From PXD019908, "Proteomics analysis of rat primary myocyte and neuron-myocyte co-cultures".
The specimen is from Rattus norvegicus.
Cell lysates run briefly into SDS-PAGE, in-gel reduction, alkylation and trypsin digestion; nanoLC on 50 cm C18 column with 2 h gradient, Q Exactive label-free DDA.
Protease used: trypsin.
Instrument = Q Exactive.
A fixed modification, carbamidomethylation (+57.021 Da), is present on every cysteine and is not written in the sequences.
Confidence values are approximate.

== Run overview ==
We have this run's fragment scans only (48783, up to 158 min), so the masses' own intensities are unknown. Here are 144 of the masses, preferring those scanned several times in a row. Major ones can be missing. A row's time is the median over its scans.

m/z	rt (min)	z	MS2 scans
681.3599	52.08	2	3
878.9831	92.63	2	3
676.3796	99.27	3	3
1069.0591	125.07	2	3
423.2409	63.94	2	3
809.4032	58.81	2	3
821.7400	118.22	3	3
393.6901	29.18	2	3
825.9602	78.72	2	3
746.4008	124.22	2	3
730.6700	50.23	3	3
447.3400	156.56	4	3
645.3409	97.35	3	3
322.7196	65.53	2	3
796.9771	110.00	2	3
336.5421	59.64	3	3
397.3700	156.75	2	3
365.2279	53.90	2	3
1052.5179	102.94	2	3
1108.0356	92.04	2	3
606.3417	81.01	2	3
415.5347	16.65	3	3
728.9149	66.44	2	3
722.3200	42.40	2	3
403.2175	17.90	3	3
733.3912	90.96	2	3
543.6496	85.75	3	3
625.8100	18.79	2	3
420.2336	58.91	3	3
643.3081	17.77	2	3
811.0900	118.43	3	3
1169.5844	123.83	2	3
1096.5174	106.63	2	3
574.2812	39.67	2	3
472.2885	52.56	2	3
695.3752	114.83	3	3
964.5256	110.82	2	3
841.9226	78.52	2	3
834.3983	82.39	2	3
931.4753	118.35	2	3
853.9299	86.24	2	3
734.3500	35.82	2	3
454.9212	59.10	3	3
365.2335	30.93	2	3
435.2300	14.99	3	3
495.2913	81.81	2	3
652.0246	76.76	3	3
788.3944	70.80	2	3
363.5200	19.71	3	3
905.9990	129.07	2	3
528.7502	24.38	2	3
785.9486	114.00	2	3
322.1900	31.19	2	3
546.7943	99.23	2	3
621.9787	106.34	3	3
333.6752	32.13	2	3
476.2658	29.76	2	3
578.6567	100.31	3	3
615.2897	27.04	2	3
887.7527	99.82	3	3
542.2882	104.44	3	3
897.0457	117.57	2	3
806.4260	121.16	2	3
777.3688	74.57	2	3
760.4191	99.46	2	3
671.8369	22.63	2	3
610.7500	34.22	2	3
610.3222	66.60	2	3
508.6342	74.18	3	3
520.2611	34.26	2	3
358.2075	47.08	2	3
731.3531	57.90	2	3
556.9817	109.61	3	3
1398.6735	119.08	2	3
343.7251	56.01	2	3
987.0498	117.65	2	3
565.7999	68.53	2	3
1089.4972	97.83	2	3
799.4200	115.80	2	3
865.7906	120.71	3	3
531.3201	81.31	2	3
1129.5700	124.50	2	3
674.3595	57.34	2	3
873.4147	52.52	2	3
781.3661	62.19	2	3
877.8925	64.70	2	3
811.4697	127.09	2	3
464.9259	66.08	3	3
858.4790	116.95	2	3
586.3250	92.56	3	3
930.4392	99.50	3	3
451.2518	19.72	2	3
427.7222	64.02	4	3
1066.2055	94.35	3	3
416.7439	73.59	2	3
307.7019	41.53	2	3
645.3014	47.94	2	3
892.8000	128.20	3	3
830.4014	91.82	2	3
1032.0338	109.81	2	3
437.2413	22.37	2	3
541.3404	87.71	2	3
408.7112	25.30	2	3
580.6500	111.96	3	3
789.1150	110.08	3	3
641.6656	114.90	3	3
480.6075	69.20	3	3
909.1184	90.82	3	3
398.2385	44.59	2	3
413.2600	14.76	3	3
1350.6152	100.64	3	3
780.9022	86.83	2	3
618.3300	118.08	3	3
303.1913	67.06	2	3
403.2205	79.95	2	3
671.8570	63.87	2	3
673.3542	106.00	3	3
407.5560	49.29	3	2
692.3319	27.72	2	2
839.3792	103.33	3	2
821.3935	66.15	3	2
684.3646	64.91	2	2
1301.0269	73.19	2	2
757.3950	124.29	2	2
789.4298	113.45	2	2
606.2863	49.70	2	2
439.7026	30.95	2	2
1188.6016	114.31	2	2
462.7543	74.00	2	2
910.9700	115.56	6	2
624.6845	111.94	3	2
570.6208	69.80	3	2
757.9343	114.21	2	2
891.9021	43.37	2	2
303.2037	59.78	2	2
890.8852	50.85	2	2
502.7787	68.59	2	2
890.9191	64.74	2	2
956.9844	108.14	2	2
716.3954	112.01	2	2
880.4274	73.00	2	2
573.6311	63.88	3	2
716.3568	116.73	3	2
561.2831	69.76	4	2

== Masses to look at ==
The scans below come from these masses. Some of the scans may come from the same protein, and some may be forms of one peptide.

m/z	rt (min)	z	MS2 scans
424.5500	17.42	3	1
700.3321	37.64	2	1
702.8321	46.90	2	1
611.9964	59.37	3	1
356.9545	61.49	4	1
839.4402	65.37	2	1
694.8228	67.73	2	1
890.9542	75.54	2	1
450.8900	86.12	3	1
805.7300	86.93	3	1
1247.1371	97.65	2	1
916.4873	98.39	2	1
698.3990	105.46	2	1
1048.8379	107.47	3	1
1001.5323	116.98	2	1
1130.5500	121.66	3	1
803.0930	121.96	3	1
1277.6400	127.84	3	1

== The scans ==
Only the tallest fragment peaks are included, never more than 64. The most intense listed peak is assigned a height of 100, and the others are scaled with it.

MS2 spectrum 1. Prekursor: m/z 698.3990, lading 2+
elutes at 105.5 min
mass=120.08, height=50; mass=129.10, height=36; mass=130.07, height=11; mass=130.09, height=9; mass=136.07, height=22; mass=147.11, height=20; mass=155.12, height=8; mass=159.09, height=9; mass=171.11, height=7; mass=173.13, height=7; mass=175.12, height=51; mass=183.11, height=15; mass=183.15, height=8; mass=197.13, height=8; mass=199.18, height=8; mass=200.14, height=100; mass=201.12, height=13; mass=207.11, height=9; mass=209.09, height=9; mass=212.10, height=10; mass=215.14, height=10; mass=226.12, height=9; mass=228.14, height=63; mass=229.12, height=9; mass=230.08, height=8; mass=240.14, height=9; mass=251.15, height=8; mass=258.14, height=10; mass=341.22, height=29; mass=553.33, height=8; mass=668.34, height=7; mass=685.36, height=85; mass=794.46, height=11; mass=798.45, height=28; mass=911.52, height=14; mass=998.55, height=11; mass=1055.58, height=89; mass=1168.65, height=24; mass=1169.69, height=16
Explained peaks:
mz,ion
171.11,int(IG)
173.13,int(SL-CO)
175.12,y1
183.11,int(SL-H2O)
200.14,a2
201.12,int(SL)
212.10,int(PN)
228.14,b2
240.14,int(IGS-H2O)
258.14,int(IGS)
341.22,b3
668.34,y6-NH3
685.36,y6
798.45,y7
911.52,y8
998.55,y9
1055.58,y10
1168.65,y11
Top candidate: NLIGSLIPNIADR
Est. probability: 99%
From: Neutral ceramidase (Asah2, Q91XT9)

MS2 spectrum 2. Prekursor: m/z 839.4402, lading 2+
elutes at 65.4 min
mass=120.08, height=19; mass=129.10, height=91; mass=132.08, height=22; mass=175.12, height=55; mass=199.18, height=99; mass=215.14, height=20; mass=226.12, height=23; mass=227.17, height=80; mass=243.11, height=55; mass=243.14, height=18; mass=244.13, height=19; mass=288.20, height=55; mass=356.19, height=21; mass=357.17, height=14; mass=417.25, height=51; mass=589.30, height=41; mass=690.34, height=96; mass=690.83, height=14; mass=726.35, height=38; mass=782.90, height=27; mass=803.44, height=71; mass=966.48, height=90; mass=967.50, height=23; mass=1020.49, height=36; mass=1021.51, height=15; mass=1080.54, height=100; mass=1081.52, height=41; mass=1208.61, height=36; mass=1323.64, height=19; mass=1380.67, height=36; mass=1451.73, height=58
Explained peaks:
mz,ion
175.12,y1
199.18,a2
215.14,int(IT)
227.17,b2
244.13,int(DK)
288.20,y2
357.17,int(LAGD)
417.25,y3
589.30,y5
690.34,y6
690.83,y12++
726.35,y13++
782.90,y14++
803.44,y7
966.48,y8
1080.54,y9
1208.61,y10
1323.64,y11
1380.67,y12
1451.73,y13
Top candidate: ILAGDKNYITGDELR
Est. probability: 99%
From: Alpha-actinin-1 (Actn1, Q9Z1P2)

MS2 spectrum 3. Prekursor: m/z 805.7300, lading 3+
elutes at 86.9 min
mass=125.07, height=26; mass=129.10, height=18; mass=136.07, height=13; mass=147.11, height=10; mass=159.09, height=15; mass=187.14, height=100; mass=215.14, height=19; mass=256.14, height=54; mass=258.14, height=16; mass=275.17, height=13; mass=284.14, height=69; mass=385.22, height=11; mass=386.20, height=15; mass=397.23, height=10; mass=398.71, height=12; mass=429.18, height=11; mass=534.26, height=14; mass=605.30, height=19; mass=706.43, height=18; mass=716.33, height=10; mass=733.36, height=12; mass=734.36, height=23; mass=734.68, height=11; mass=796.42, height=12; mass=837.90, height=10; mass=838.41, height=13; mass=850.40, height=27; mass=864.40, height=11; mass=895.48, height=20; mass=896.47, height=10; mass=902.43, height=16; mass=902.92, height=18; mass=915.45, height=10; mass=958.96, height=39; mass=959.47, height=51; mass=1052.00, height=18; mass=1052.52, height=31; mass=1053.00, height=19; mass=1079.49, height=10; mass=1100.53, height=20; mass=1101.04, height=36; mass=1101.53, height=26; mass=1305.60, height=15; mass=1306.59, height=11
Explained peaks:
mz,ion
129.10,y1-H2O
147.11,y1
159.09,Imm-W
187.14,a2
215.14,b2
256.14,int(PW-CO)
258.14,y2-NH3
275.17,y2
284.14,int(PW)
385.22,y3-H2O
386.20,y3-NH3
534.26,y4
605.30,y5
716.33,y6-NH3
733.36,y6
734.36,y6 M+1
837.90,y14++
838.41,y14++ M+1
864.40,y7
902.43,y15++
958.96,y16++
959.47,y16++ M+1
1052.00,y17++
1079.49,y9
1100.53,y18++
1305.60,y11
Top candidate: TIPWLENRVPENTMQAMQQK with an M+1 precursor
Est. probability: 80%
Close rivals: TIPWLEN[Deamidated]RVPENTMQAMQQK, probability 5%
From: Alpha-actinin-1 (Actn1, Q9Z1P2)

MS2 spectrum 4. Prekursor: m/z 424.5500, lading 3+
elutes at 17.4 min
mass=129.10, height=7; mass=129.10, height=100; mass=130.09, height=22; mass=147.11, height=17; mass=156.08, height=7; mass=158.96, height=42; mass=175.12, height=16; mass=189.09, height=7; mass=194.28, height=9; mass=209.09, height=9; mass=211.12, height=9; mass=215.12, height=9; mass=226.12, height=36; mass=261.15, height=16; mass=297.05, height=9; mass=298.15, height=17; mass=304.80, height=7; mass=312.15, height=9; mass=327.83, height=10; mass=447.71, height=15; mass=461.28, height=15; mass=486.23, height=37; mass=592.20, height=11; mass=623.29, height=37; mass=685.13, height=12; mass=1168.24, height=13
Explained peaks:
mz,ion
129.10,y1-H2O
130.09,y1-NH3
147.11,y1
211.12,b2-NH3
261.15,y2
312.15,b5++
447.71,b8-H2O++
461.28,y4
486.23,b4
623.29,b5
Top candidate: AREEHTSTVNK
Est. probability: 99%
From: F-box only protein 4 (Fbxo4, A6KGC3)

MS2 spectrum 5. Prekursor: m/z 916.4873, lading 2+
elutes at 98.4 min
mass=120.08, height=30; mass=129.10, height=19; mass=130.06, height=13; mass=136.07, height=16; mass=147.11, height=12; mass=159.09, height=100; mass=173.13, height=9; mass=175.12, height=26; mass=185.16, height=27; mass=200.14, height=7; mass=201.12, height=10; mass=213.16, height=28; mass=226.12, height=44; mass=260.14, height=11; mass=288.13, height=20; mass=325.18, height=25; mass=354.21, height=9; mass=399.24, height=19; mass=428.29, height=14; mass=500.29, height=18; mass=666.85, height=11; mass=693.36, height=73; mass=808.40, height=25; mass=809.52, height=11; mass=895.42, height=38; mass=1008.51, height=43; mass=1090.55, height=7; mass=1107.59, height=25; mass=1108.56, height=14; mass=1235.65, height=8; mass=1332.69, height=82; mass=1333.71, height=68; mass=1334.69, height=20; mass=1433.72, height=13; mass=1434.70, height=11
Explained peaks:
mz,ion
120.08,Imm-F
159.09,Imm-W
173.13,int(LS-CO)
175.12,y1
185.16,a2
201.12,int(LS)
213.16,b2
226.12,int(PQ)
260.14,int(WT-CO)
288.13,int(WT)
325.18,int(PQV)
399.24,b3
500.29,b4
666.85,y12++
693.36,y6
808.40,y7
895.42,y8
1008.51,y9
1090.55,y10-NH3
1107.59,y10
1235.65,y11
1332.69,y12
1433.72,y13
Top candidate: VLWTPQVLSN[Deamidated]GVQFSR
Est. probability: 99%
From: Galactose mutarotase (Galm, Q66HG4)

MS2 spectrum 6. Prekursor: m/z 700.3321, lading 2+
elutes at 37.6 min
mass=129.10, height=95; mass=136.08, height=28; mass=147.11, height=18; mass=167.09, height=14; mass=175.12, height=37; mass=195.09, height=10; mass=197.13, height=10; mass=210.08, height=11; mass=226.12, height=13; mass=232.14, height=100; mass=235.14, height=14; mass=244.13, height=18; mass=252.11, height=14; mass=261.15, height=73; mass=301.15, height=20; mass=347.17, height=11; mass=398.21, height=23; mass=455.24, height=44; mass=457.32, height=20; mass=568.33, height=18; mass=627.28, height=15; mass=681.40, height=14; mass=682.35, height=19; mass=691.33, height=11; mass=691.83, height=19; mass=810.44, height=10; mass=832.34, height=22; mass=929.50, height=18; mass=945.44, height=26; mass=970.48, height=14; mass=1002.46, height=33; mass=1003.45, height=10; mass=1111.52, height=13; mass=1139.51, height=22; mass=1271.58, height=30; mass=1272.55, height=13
Explained peaks:
mz,ion
129.10,y1-H2O
147.11,y1
167.09,int(GH-CO)
195.09,int(GH)
244.13,y2-NH3
261.15,y2
301.15,b3
398.21,y3
455.24,y4
568.33,y5
627.28,b11++
681.40,y6
691.33,prec-H2O++
691.83,prec-NH3++
810.44,y7
832.34,b7
945.44,b8
970.48,y8
1002.46,b9
1111.52,a10
1139.51,b10
1271.58,y11
Top candidate: KGDECELLGHNK
Est. probability: 99%
From: Elongation factor Tu, mitochondrial (Tufm, P85834)

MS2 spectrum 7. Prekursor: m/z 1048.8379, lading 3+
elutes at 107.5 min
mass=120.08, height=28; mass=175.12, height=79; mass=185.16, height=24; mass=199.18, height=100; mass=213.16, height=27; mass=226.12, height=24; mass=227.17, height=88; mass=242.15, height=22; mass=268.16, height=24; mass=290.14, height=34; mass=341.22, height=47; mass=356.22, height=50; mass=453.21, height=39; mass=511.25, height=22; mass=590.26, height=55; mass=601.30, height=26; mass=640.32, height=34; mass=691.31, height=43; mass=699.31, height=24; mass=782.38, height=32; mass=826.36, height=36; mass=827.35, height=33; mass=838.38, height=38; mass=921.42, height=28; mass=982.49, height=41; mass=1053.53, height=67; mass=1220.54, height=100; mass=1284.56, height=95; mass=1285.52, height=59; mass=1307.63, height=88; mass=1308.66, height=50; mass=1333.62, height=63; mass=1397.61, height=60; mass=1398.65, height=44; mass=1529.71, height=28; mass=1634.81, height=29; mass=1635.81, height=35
Explained peaks:
mz,ion
120.08,Imm-F
175.12,y1
199.18,a2
226.12,int(PQ)
227.17,b2
290.14,y2
356.22,b3
453.21,y3
590.26,y4
601.30,b5
691.31,y5
699.31,y11++
782.38,b14++
838.38,y6
921.42,y7-CH4SO
982.49,b8
1053.53,b9
1220.54,y10-CH4SO
1284.56,y10
1333.62,y11-CH4SO
1397.61,y11
1634.81,b15
1635.81,b15 M+1
Top candidate: LLEMNLMHAPQVADAILGNQM[Oxidation]FTHYDR
Est. probability: 99%
From: Clathrin heavy chain 1 (Cltc, P11442)

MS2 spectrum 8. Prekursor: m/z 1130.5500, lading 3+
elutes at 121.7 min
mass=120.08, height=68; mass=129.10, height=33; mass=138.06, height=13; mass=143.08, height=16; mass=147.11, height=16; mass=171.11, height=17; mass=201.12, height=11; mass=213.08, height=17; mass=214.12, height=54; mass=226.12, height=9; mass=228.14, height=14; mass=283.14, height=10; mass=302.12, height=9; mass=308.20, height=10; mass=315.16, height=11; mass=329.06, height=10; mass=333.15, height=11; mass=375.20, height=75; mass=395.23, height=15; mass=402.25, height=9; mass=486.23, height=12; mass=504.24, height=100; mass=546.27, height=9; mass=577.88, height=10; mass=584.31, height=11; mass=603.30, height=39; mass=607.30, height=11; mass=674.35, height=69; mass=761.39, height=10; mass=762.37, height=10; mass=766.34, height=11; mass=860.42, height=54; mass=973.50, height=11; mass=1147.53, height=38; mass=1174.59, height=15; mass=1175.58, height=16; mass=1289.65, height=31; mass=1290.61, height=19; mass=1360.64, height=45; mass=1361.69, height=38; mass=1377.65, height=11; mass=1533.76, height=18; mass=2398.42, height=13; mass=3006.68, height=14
Explained peaks:
mz,ion
120.08,Imm-F
129.10,y1-H2O
143.08,int(AA)
147.11,y1
171.11,int(AV)
214.12,b2
228.14,int(LN)
315.16,int(SNL)
333.15,int(FGQ)
375.20,y4
486.23,y5-H2O
504.24,y5
546.27,b5
603.30,y6
674.35,y7
860.42,y8
973.50,y9
1147.53,b11
1174.59,y11
1175.58,y11 M+1
1360.64,y13
1377.65,y27++
Top candidate: VNFGQSTDLNAFVGAVSM[Oxidation]TAADSNLWAVEGGNK with an M+3 precursor
Est. probability: 90%
From: Prenylcysteine oxidase 1 (Pcyox1, Q99ML5)

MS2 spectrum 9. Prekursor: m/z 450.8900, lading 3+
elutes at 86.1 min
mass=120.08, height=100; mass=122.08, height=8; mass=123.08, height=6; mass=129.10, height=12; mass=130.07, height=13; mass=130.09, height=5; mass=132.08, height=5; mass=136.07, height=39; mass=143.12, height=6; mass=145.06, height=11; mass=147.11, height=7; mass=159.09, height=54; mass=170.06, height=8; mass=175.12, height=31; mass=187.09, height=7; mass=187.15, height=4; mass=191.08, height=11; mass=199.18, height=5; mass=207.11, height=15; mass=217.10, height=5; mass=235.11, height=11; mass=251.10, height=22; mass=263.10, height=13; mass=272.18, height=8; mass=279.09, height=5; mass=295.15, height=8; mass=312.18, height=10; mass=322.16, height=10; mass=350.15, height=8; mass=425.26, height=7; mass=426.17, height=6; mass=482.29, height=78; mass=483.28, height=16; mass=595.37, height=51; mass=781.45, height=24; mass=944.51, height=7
Explained peaks:
mz,ion
120.08,Imm-F
136.07,Imm-Y
145.06,b2
159.09,Imm-W
175.12,y1
207.11,int(SF-CO)
217.10,int(SF-H2O)
235.11,int(SF)
295.15,y2-NH3
312.18,y2
322.16,int(YW-CO)
350.15,int(YW)
425.26,y3
426.17,int(FDY)
482.29,y4
595.37,y5
781.45,y6
944.51,y7
Top candidate: GSFDYWIGLHR
Est. probability: 99%
From: C-type lectin domain family 2 member D11 (Clec2d11, Q0H8B9)

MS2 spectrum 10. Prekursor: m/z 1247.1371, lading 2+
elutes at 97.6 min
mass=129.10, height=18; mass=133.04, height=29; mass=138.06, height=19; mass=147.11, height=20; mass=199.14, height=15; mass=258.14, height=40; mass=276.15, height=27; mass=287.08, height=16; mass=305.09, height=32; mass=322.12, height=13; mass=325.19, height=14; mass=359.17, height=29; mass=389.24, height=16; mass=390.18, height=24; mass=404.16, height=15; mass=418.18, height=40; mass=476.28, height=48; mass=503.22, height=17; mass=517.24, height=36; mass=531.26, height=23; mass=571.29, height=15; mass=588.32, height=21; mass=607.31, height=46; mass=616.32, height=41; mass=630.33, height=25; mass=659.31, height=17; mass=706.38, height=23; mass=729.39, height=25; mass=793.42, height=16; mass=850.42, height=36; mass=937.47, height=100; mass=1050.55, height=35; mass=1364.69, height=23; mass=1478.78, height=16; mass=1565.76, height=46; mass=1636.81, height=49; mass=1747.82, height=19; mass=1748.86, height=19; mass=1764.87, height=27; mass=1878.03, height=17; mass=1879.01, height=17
Explained peaks:
mz,ion
129.10,y1-H2O
133.04,Imm-C(cam)
147.11,y1
199.14,b2
258.14,y2-H2O
276.15,y2
287.08,int(CSG-H2O)
305.09,int(CSG)
359.17,b3
389.24,y3
404.16,int(VCSG)
418.18,int(CSGL)
476.28,y4
503.22,b5
607.31,y5
616.32,b6
630.33,y12-H2O++
706.38,y6
729.39,b7
793.42,y7
850.42,y8
937.47,y9
1050.55,y10
1364.69,y13
1478.78,y14
1565.76,y15
1636.81,y16
1764.87,y17
Top candidate: VVCSGLLQASNSNLISGSVMSIEK
Est. probability: 99%
From: Prenylcysteine oxidase 1 (Pcyox1, Q99ML5)

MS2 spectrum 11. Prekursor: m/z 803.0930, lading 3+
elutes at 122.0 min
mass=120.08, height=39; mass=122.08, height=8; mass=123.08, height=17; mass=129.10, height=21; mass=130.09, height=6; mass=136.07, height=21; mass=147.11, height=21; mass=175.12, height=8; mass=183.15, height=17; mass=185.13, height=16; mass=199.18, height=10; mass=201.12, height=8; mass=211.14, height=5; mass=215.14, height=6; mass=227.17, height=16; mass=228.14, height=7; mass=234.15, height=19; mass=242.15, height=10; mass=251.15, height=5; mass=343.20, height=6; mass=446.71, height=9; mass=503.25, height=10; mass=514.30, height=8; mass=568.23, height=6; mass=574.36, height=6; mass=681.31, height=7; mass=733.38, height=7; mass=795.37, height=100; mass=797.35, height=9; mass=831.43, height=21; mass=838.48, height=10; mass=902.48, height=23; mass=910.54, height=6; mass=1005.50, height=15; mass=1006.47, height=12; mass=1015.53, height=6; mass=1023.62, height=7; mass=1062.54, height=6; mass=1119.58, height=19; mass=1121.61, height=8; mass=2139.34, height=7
Explained peaks:
mz,ion
129.10,y1-H2O
130.09,y1-NH3
147.11,y1
183.15,int(PL-CO)
185.13,int(LA)
199.18,int(LL-CO)
201.12,int(LS)
211.14,int(PL)
215.14,int(TL)
227.17,int(LL)
228.14,int(LN)
234.15,y2
251.15,b2
446.71,b8++
503.25,b9++
568.23,b5
574.36,y5
681.31,b6
795.37,b7
1005.50,b9
1062.54,y9
1119.58,y10
Top candidate: HLDSDLNPLLAVGNCTLNLLSK
Est. probability: 99%
From: Aldehyde oxidase 1 (Aox1, Q9Z0U5)

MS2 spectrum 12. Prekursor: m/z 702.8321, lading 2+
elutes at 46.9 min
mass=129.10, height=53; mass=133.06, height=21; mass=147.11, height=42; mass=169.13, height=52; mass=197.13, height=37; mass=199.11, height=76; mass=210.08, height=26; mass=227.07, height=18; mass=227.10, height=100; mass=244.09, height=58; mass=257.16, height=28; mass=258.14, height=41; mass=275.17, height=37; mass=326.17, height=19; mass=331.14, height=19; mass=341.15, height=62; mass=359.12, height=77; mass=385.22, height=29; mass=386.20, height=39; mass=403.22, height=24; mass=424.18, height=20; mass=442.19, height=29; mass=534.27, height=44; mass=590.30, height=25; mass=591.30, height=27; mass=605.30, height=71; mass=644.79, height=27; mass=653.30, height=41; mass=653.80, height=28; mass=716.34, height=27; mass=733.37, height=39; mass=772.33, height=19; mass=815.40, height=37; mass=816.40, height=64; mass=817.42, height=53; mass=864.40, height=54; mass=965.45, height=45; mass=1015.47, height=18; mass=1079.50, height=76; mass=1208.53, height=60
Explained peaks:
mz,ion
129.10,y1-H2O
147.11,y1
169.13,a2
197.13,b2
199.11,int(PE-CO)
227.10,int(PE)
244.09,int(EN)
257.16,y2-H2O
258.14,y2-NH3
275.17,y2
326.17,b3
331.14,int(MQA)
341.15,int(PEN)
385.22,y3-H2O
386.20,y3-NH3
403.22,y3
442.19,int(PENT)
534.27,y4
605.30,y5
644.79,y11-NH3++
653.30,y11++
716.34,y6-NH3
733.37,y6
864.40,y7
965.45,y8
1079.50,y9
1208.53,y10
Top candidate: VPENTMQAMQQK
Est. probability: 99%
From: Alpha-actinin-1 (Actn1, Q9Z1P2)

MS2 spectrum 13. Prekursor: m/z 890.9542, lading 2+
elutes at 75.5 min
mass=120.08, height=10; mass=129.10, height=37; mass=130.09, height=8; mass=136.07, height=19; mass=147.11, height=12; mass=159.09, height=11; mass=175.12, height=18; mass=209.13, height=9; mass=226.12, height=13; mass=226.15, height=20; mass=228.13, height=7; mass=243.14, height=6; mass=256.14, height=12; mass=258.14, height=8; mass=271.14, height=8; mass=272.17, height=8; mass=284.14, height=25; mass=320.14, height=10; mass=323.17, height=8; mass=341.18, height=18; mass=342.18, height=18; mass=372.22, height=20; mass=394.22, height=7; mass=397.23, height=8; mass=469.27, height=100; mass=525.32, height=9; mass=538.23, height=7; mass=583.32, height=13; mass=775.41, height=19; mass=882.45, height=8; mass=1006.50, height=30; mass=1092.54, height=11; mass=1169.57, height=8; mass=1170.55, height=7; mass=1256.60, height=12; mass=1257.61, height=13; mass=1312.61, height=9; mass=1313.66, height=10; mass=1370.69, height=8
Explained peaks:
mz,ion
129.10,y1-H2O
130.09,y1-NH3
136.07,Imm-Y
147.11,y1
159.09,Imm-W
209.13,b2-NH3
226.12,int(PQ)
226.15,b2
256.14,int(PW-CO)
258.14,y2-NH3
284.14,int(PW)
323.17,int(PPQ)
372.22,y3
394.22,b3-H2O
397.23,int(PWL)
469.27,y4
525.32,b4
583.32,y5
775.41,b6
882.45,prec-NH3++
1006.50,y8
1169.57,y9
1256.60,y10
1257.61,y10 M+1
1312.61,b10
Top candidate: KPWLSYPYYNPPQK
Est. probability: 99%
From: Prenylcysteine oxidase 1 (Pcyox1, Q99ML5)

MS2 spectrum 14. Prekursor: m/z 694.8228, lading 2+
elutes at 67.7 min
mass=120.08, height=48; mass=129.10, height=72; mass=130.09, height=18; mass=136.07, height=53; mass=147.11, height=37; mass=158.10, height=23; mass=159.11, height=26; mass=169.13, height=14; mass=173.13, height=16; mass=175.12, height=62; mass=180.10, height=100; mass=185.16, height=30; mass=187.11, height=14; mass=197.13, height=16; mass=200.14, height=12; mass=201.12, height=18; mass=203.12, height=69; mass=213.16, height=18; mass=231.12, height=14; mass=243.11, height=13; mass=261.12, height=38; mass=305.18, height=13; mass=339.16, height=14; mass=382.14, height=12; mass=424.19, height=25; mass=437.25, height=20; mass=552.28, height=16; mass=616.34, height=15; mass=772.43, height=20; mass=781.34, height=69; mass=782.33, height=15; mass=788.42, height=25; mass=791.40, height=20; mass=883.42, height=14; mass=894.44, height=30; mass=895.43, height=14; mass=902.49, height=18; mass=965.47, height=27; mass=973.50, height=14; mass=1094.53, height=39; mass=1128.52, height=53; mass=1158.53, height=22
Explained peaks:
mz,ion
136.07,Imm-Y
175.12,y1
197.13,b2-CH4SO
261.12,b2
382.14,int(M[Oxidation]YA)
424.19,b3
437.25,y3
552.28,y4
781.34,y7
894.44,y8
965.47,y9
1128.52,y10
Top candidate: LM[Oxidation]YAIGGDDYVR
Est. probability: 90%
From: Prenylcysteine oxidase 1 (Pcyox1, Q99ML5)

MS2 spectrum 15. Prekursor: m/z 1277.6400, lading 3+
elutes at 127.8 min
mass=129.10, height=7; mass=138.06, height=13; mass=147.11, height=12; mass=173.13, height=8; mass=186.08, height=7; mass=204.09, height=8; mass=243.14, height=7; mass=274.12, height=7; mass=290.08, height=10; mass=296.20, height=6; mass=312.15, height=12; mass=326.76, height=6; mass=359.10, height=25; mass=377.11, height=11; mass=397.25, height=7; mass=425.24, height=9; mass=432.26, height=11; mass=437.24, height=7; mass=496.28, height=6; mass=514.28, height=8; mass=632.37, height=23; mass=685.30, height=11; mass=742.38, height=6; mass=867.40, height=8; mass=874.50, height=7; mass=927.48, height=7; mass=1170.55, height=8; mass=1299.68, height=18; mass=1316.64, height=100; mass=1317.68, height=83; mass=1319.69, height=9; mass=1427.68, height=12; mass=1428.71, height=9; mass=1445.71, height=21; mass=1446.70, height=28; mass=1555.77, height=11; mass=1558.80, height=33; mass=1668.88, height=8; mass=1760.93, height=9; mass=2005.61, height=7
Explained peaks:
mz,ion
129.10,y1-H2O
147.11,y1
243.14,b2
274.12,int(LC)
290.08,int(CE)
312.15,b3-H2O
359.10,int(CES-H2O)
377.11,int(CES)
425.24,b4-H2O
432.26,y3
496.28,b5-H2O
514.28,b5
632.37,y5
685.30,int(PGCQLE)
874.50,y7
927.48,b9
1316.64,y11
1427.68,b14
1428.71,y12-NH3
1445.71,y12
1446.70,y12 M+1
1555.77,b15
1558.80,y13
1668.88,b16
Top candidate: ELSLAGNELKDEGAQLLCESLLEPGCQLESLWVK with an M+2 precursor
Est. probability: 90%
From: Ribonuclease inhibitor (Rnh1, P29315)

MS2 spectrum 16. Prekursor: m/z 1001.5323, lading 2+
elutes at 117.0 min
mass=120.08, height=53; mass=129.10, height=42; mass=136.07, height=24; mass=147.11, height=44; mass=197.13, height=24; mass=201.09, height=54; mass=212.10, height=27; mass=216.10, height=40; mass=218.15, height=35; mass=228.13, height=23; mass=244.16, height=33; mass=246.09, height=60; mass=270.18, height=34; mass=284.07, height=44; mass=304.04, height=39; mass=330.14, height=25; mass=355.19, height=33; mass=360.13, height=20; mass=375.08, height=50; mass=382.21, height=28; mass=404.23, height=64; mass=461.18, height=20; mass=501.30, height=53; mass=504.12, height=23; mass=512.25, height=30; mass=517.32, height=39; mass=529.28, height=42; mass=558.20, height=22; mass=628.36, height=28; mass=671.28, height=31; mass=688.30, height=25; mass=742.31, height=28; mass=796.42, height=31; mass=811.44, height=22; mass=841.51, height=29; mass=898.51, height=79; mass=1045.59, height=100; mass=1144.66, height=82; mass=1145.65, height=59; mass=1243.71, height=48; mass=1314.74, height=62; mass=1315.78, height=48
Explained peaks:
mz,ion
120.08,Imm-F
129.10,y1-H2O
147.11,y1
212.10,int(PN)
216.10,int(NT)
218.15,y2
228.13,int(NL)
246.09,b2
270.18,int(AVV)
330.14,int(NNT)
360.13,b3
382.21,int(GPNL)
404.23,y3
461.18,b4
517.32,y4
558.20,b5-NH3
671.28,b6-NH3
688.30,b6
742.31,b7-NH3
841.51,y7
898.51,y8
1045.59,y9
1144.66,y10
1243.71,y11
1314.74,y12
Top candidate: MNNTNLAVVFGPNLLWAK
Est. probability: 99%
From: Rho GTPase activating protein 1 (Arhgap1, A0A0G2JYR5)

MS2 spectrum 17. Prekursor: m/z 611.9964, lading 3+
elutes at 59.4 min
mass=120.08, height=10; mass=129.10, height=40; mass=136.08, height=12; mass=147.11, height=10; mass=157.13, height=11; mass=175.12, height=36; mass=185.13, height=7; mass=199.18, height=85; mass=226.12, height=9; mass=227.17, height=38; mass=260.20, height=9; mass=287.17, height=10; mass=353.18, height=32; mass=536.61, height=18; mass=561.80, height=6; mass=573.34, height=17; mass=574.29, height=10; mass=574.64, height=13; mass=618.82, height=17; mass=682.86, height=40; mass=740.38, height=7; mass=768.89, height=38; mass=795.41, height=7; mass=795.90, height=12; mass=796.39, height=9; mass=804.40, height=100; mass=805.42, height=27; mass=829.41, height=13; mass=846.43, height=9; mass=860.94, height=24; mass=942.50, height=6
Relative to scan 2, this peptide measures about 156.10 Da heavier. Shared peaks include scan 2's b2 and y1. Moved by the same mass, divided by the ion's charge: that scan's y3 to 573.34 (y4 here), y6 to 846.43 (y7 here), y12++ to 768.89 (y13++ here), y13++ to 804.40 (y14++ here), y14++ to 860.94 (y15++ here).
Explained peaks:
mz,ion
136.08,Imm-Y
157.13,int(LA-CO)
175.12,y1
185.13,int(LA)
199.18,a2
227.17,b2
287.17,y4++
561.80,y9++
573.34,y4
618.82,y10++
682.86,y11++
740.38,y12++
768.89,y13++
795.41,y14-H2O++
795.90,y14-NH3++
804.40,y14++
829.41,y7-NH3
846.43,y7
860.94,y15++
942.50,y8-NH3
Top candidate: ILAGDKNYITGDELRR
Est. probability: 99%
From: Alpha-actinin-1 (Actn1, Q9Z1P2)

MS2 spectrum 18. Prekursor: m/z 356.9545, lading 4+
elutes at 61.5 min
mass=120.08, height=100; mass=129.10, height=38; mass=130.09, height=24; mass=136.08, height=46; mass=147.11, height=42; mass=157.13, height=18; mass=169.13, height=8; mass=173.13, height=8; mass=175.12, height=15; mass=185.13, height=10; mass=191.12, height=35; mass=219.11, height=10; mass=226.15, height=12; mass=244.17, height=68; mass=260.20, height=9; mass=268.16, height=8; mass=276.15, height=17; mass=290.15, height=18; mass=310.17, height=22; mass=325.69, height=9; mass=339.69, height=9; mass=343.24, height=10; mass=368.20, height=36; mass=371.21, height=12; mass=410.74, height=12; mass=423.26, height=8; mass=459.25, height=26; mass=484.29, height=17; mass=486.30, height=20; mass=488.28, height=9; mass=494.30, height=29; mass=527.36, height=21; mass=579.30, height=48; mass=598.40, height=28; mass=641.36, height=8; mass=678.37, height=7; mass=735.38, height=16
Explained peaks: none made
Top candidate: none found

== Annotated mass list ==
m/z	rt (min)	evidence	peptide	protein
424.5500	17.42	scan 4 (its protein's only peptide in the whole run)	AREEHTSTVNK	Fbxo4 (rests on one peptide)
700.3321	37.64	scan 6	KGDECELLGHNK	Tufm
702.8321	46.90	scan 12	VPENTMQAMQQK	Actn1
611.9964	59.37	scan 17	ILAGDKNYITGDELRR	Actn1
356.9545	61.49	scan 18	unassigned	-
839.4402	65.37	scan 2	ILAGDKNYITGDELR	Actn1
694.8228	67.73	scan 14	LM[Oxidation]YAIGGDDYVR	Pcyox1
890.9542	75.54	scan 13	KPWLSYPYYNPPQK	Pcyox1
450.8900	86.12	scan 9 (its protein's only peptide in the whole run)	GSFDYWIGLHR	Clec2d11 (rests on one peptide)
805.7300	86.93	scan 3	TIPWLENRVPENTMQAMQQK with an M+1 precursor (uncertain)	Actn1
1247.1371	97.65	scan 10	VVCSGLLQASNSNLISGSVMSIEK	Pcyox1
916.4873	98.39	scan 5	VLWTPQVLSN[Deamidated]GVQFSR	Galm
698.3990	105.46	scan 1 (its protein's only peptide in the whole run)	NLIGSLIPNIADR	Asah2 (rests on one peptide)
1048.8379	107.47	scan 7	LLEMNLMHAPQVADAILGNQM[Oxidation]FTHYDR	Cltc
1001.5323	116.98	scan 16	MNNTNLAVVFGPNLLWAK	Arhgap1
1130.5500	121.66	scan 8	VNFGQSTDLNAFVGAVSM[Oxidation]TAADSNLWAVEGGNK with an M+3 precursor	Pcyox1
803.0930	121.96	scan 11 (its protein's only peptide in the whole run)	HLDSDLNPLLAVGNCTLNLLSK	Aox1 (rests on one peptide)
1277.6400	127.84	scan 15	ELSLAGNELKDEGAQLLCESLLEPGCQLESLWVK with an M+2 precursor	Rnh1

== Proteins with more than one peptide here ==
- Scans 2, 3, 12 and 17: 4 peptides of Alpha-actinin-1 (Actn1, Q9Z1P2). These scans cover residues 293-312 and 835-850 of its 892 residues.
- Scans 8, 10, 13 and 14: 4 peptides of Prenylcysteine oxidase 1 (Pcyox1, Q99ML5). These scans cover residues 182-193, 223-279 and 430-443 of its 504 residues.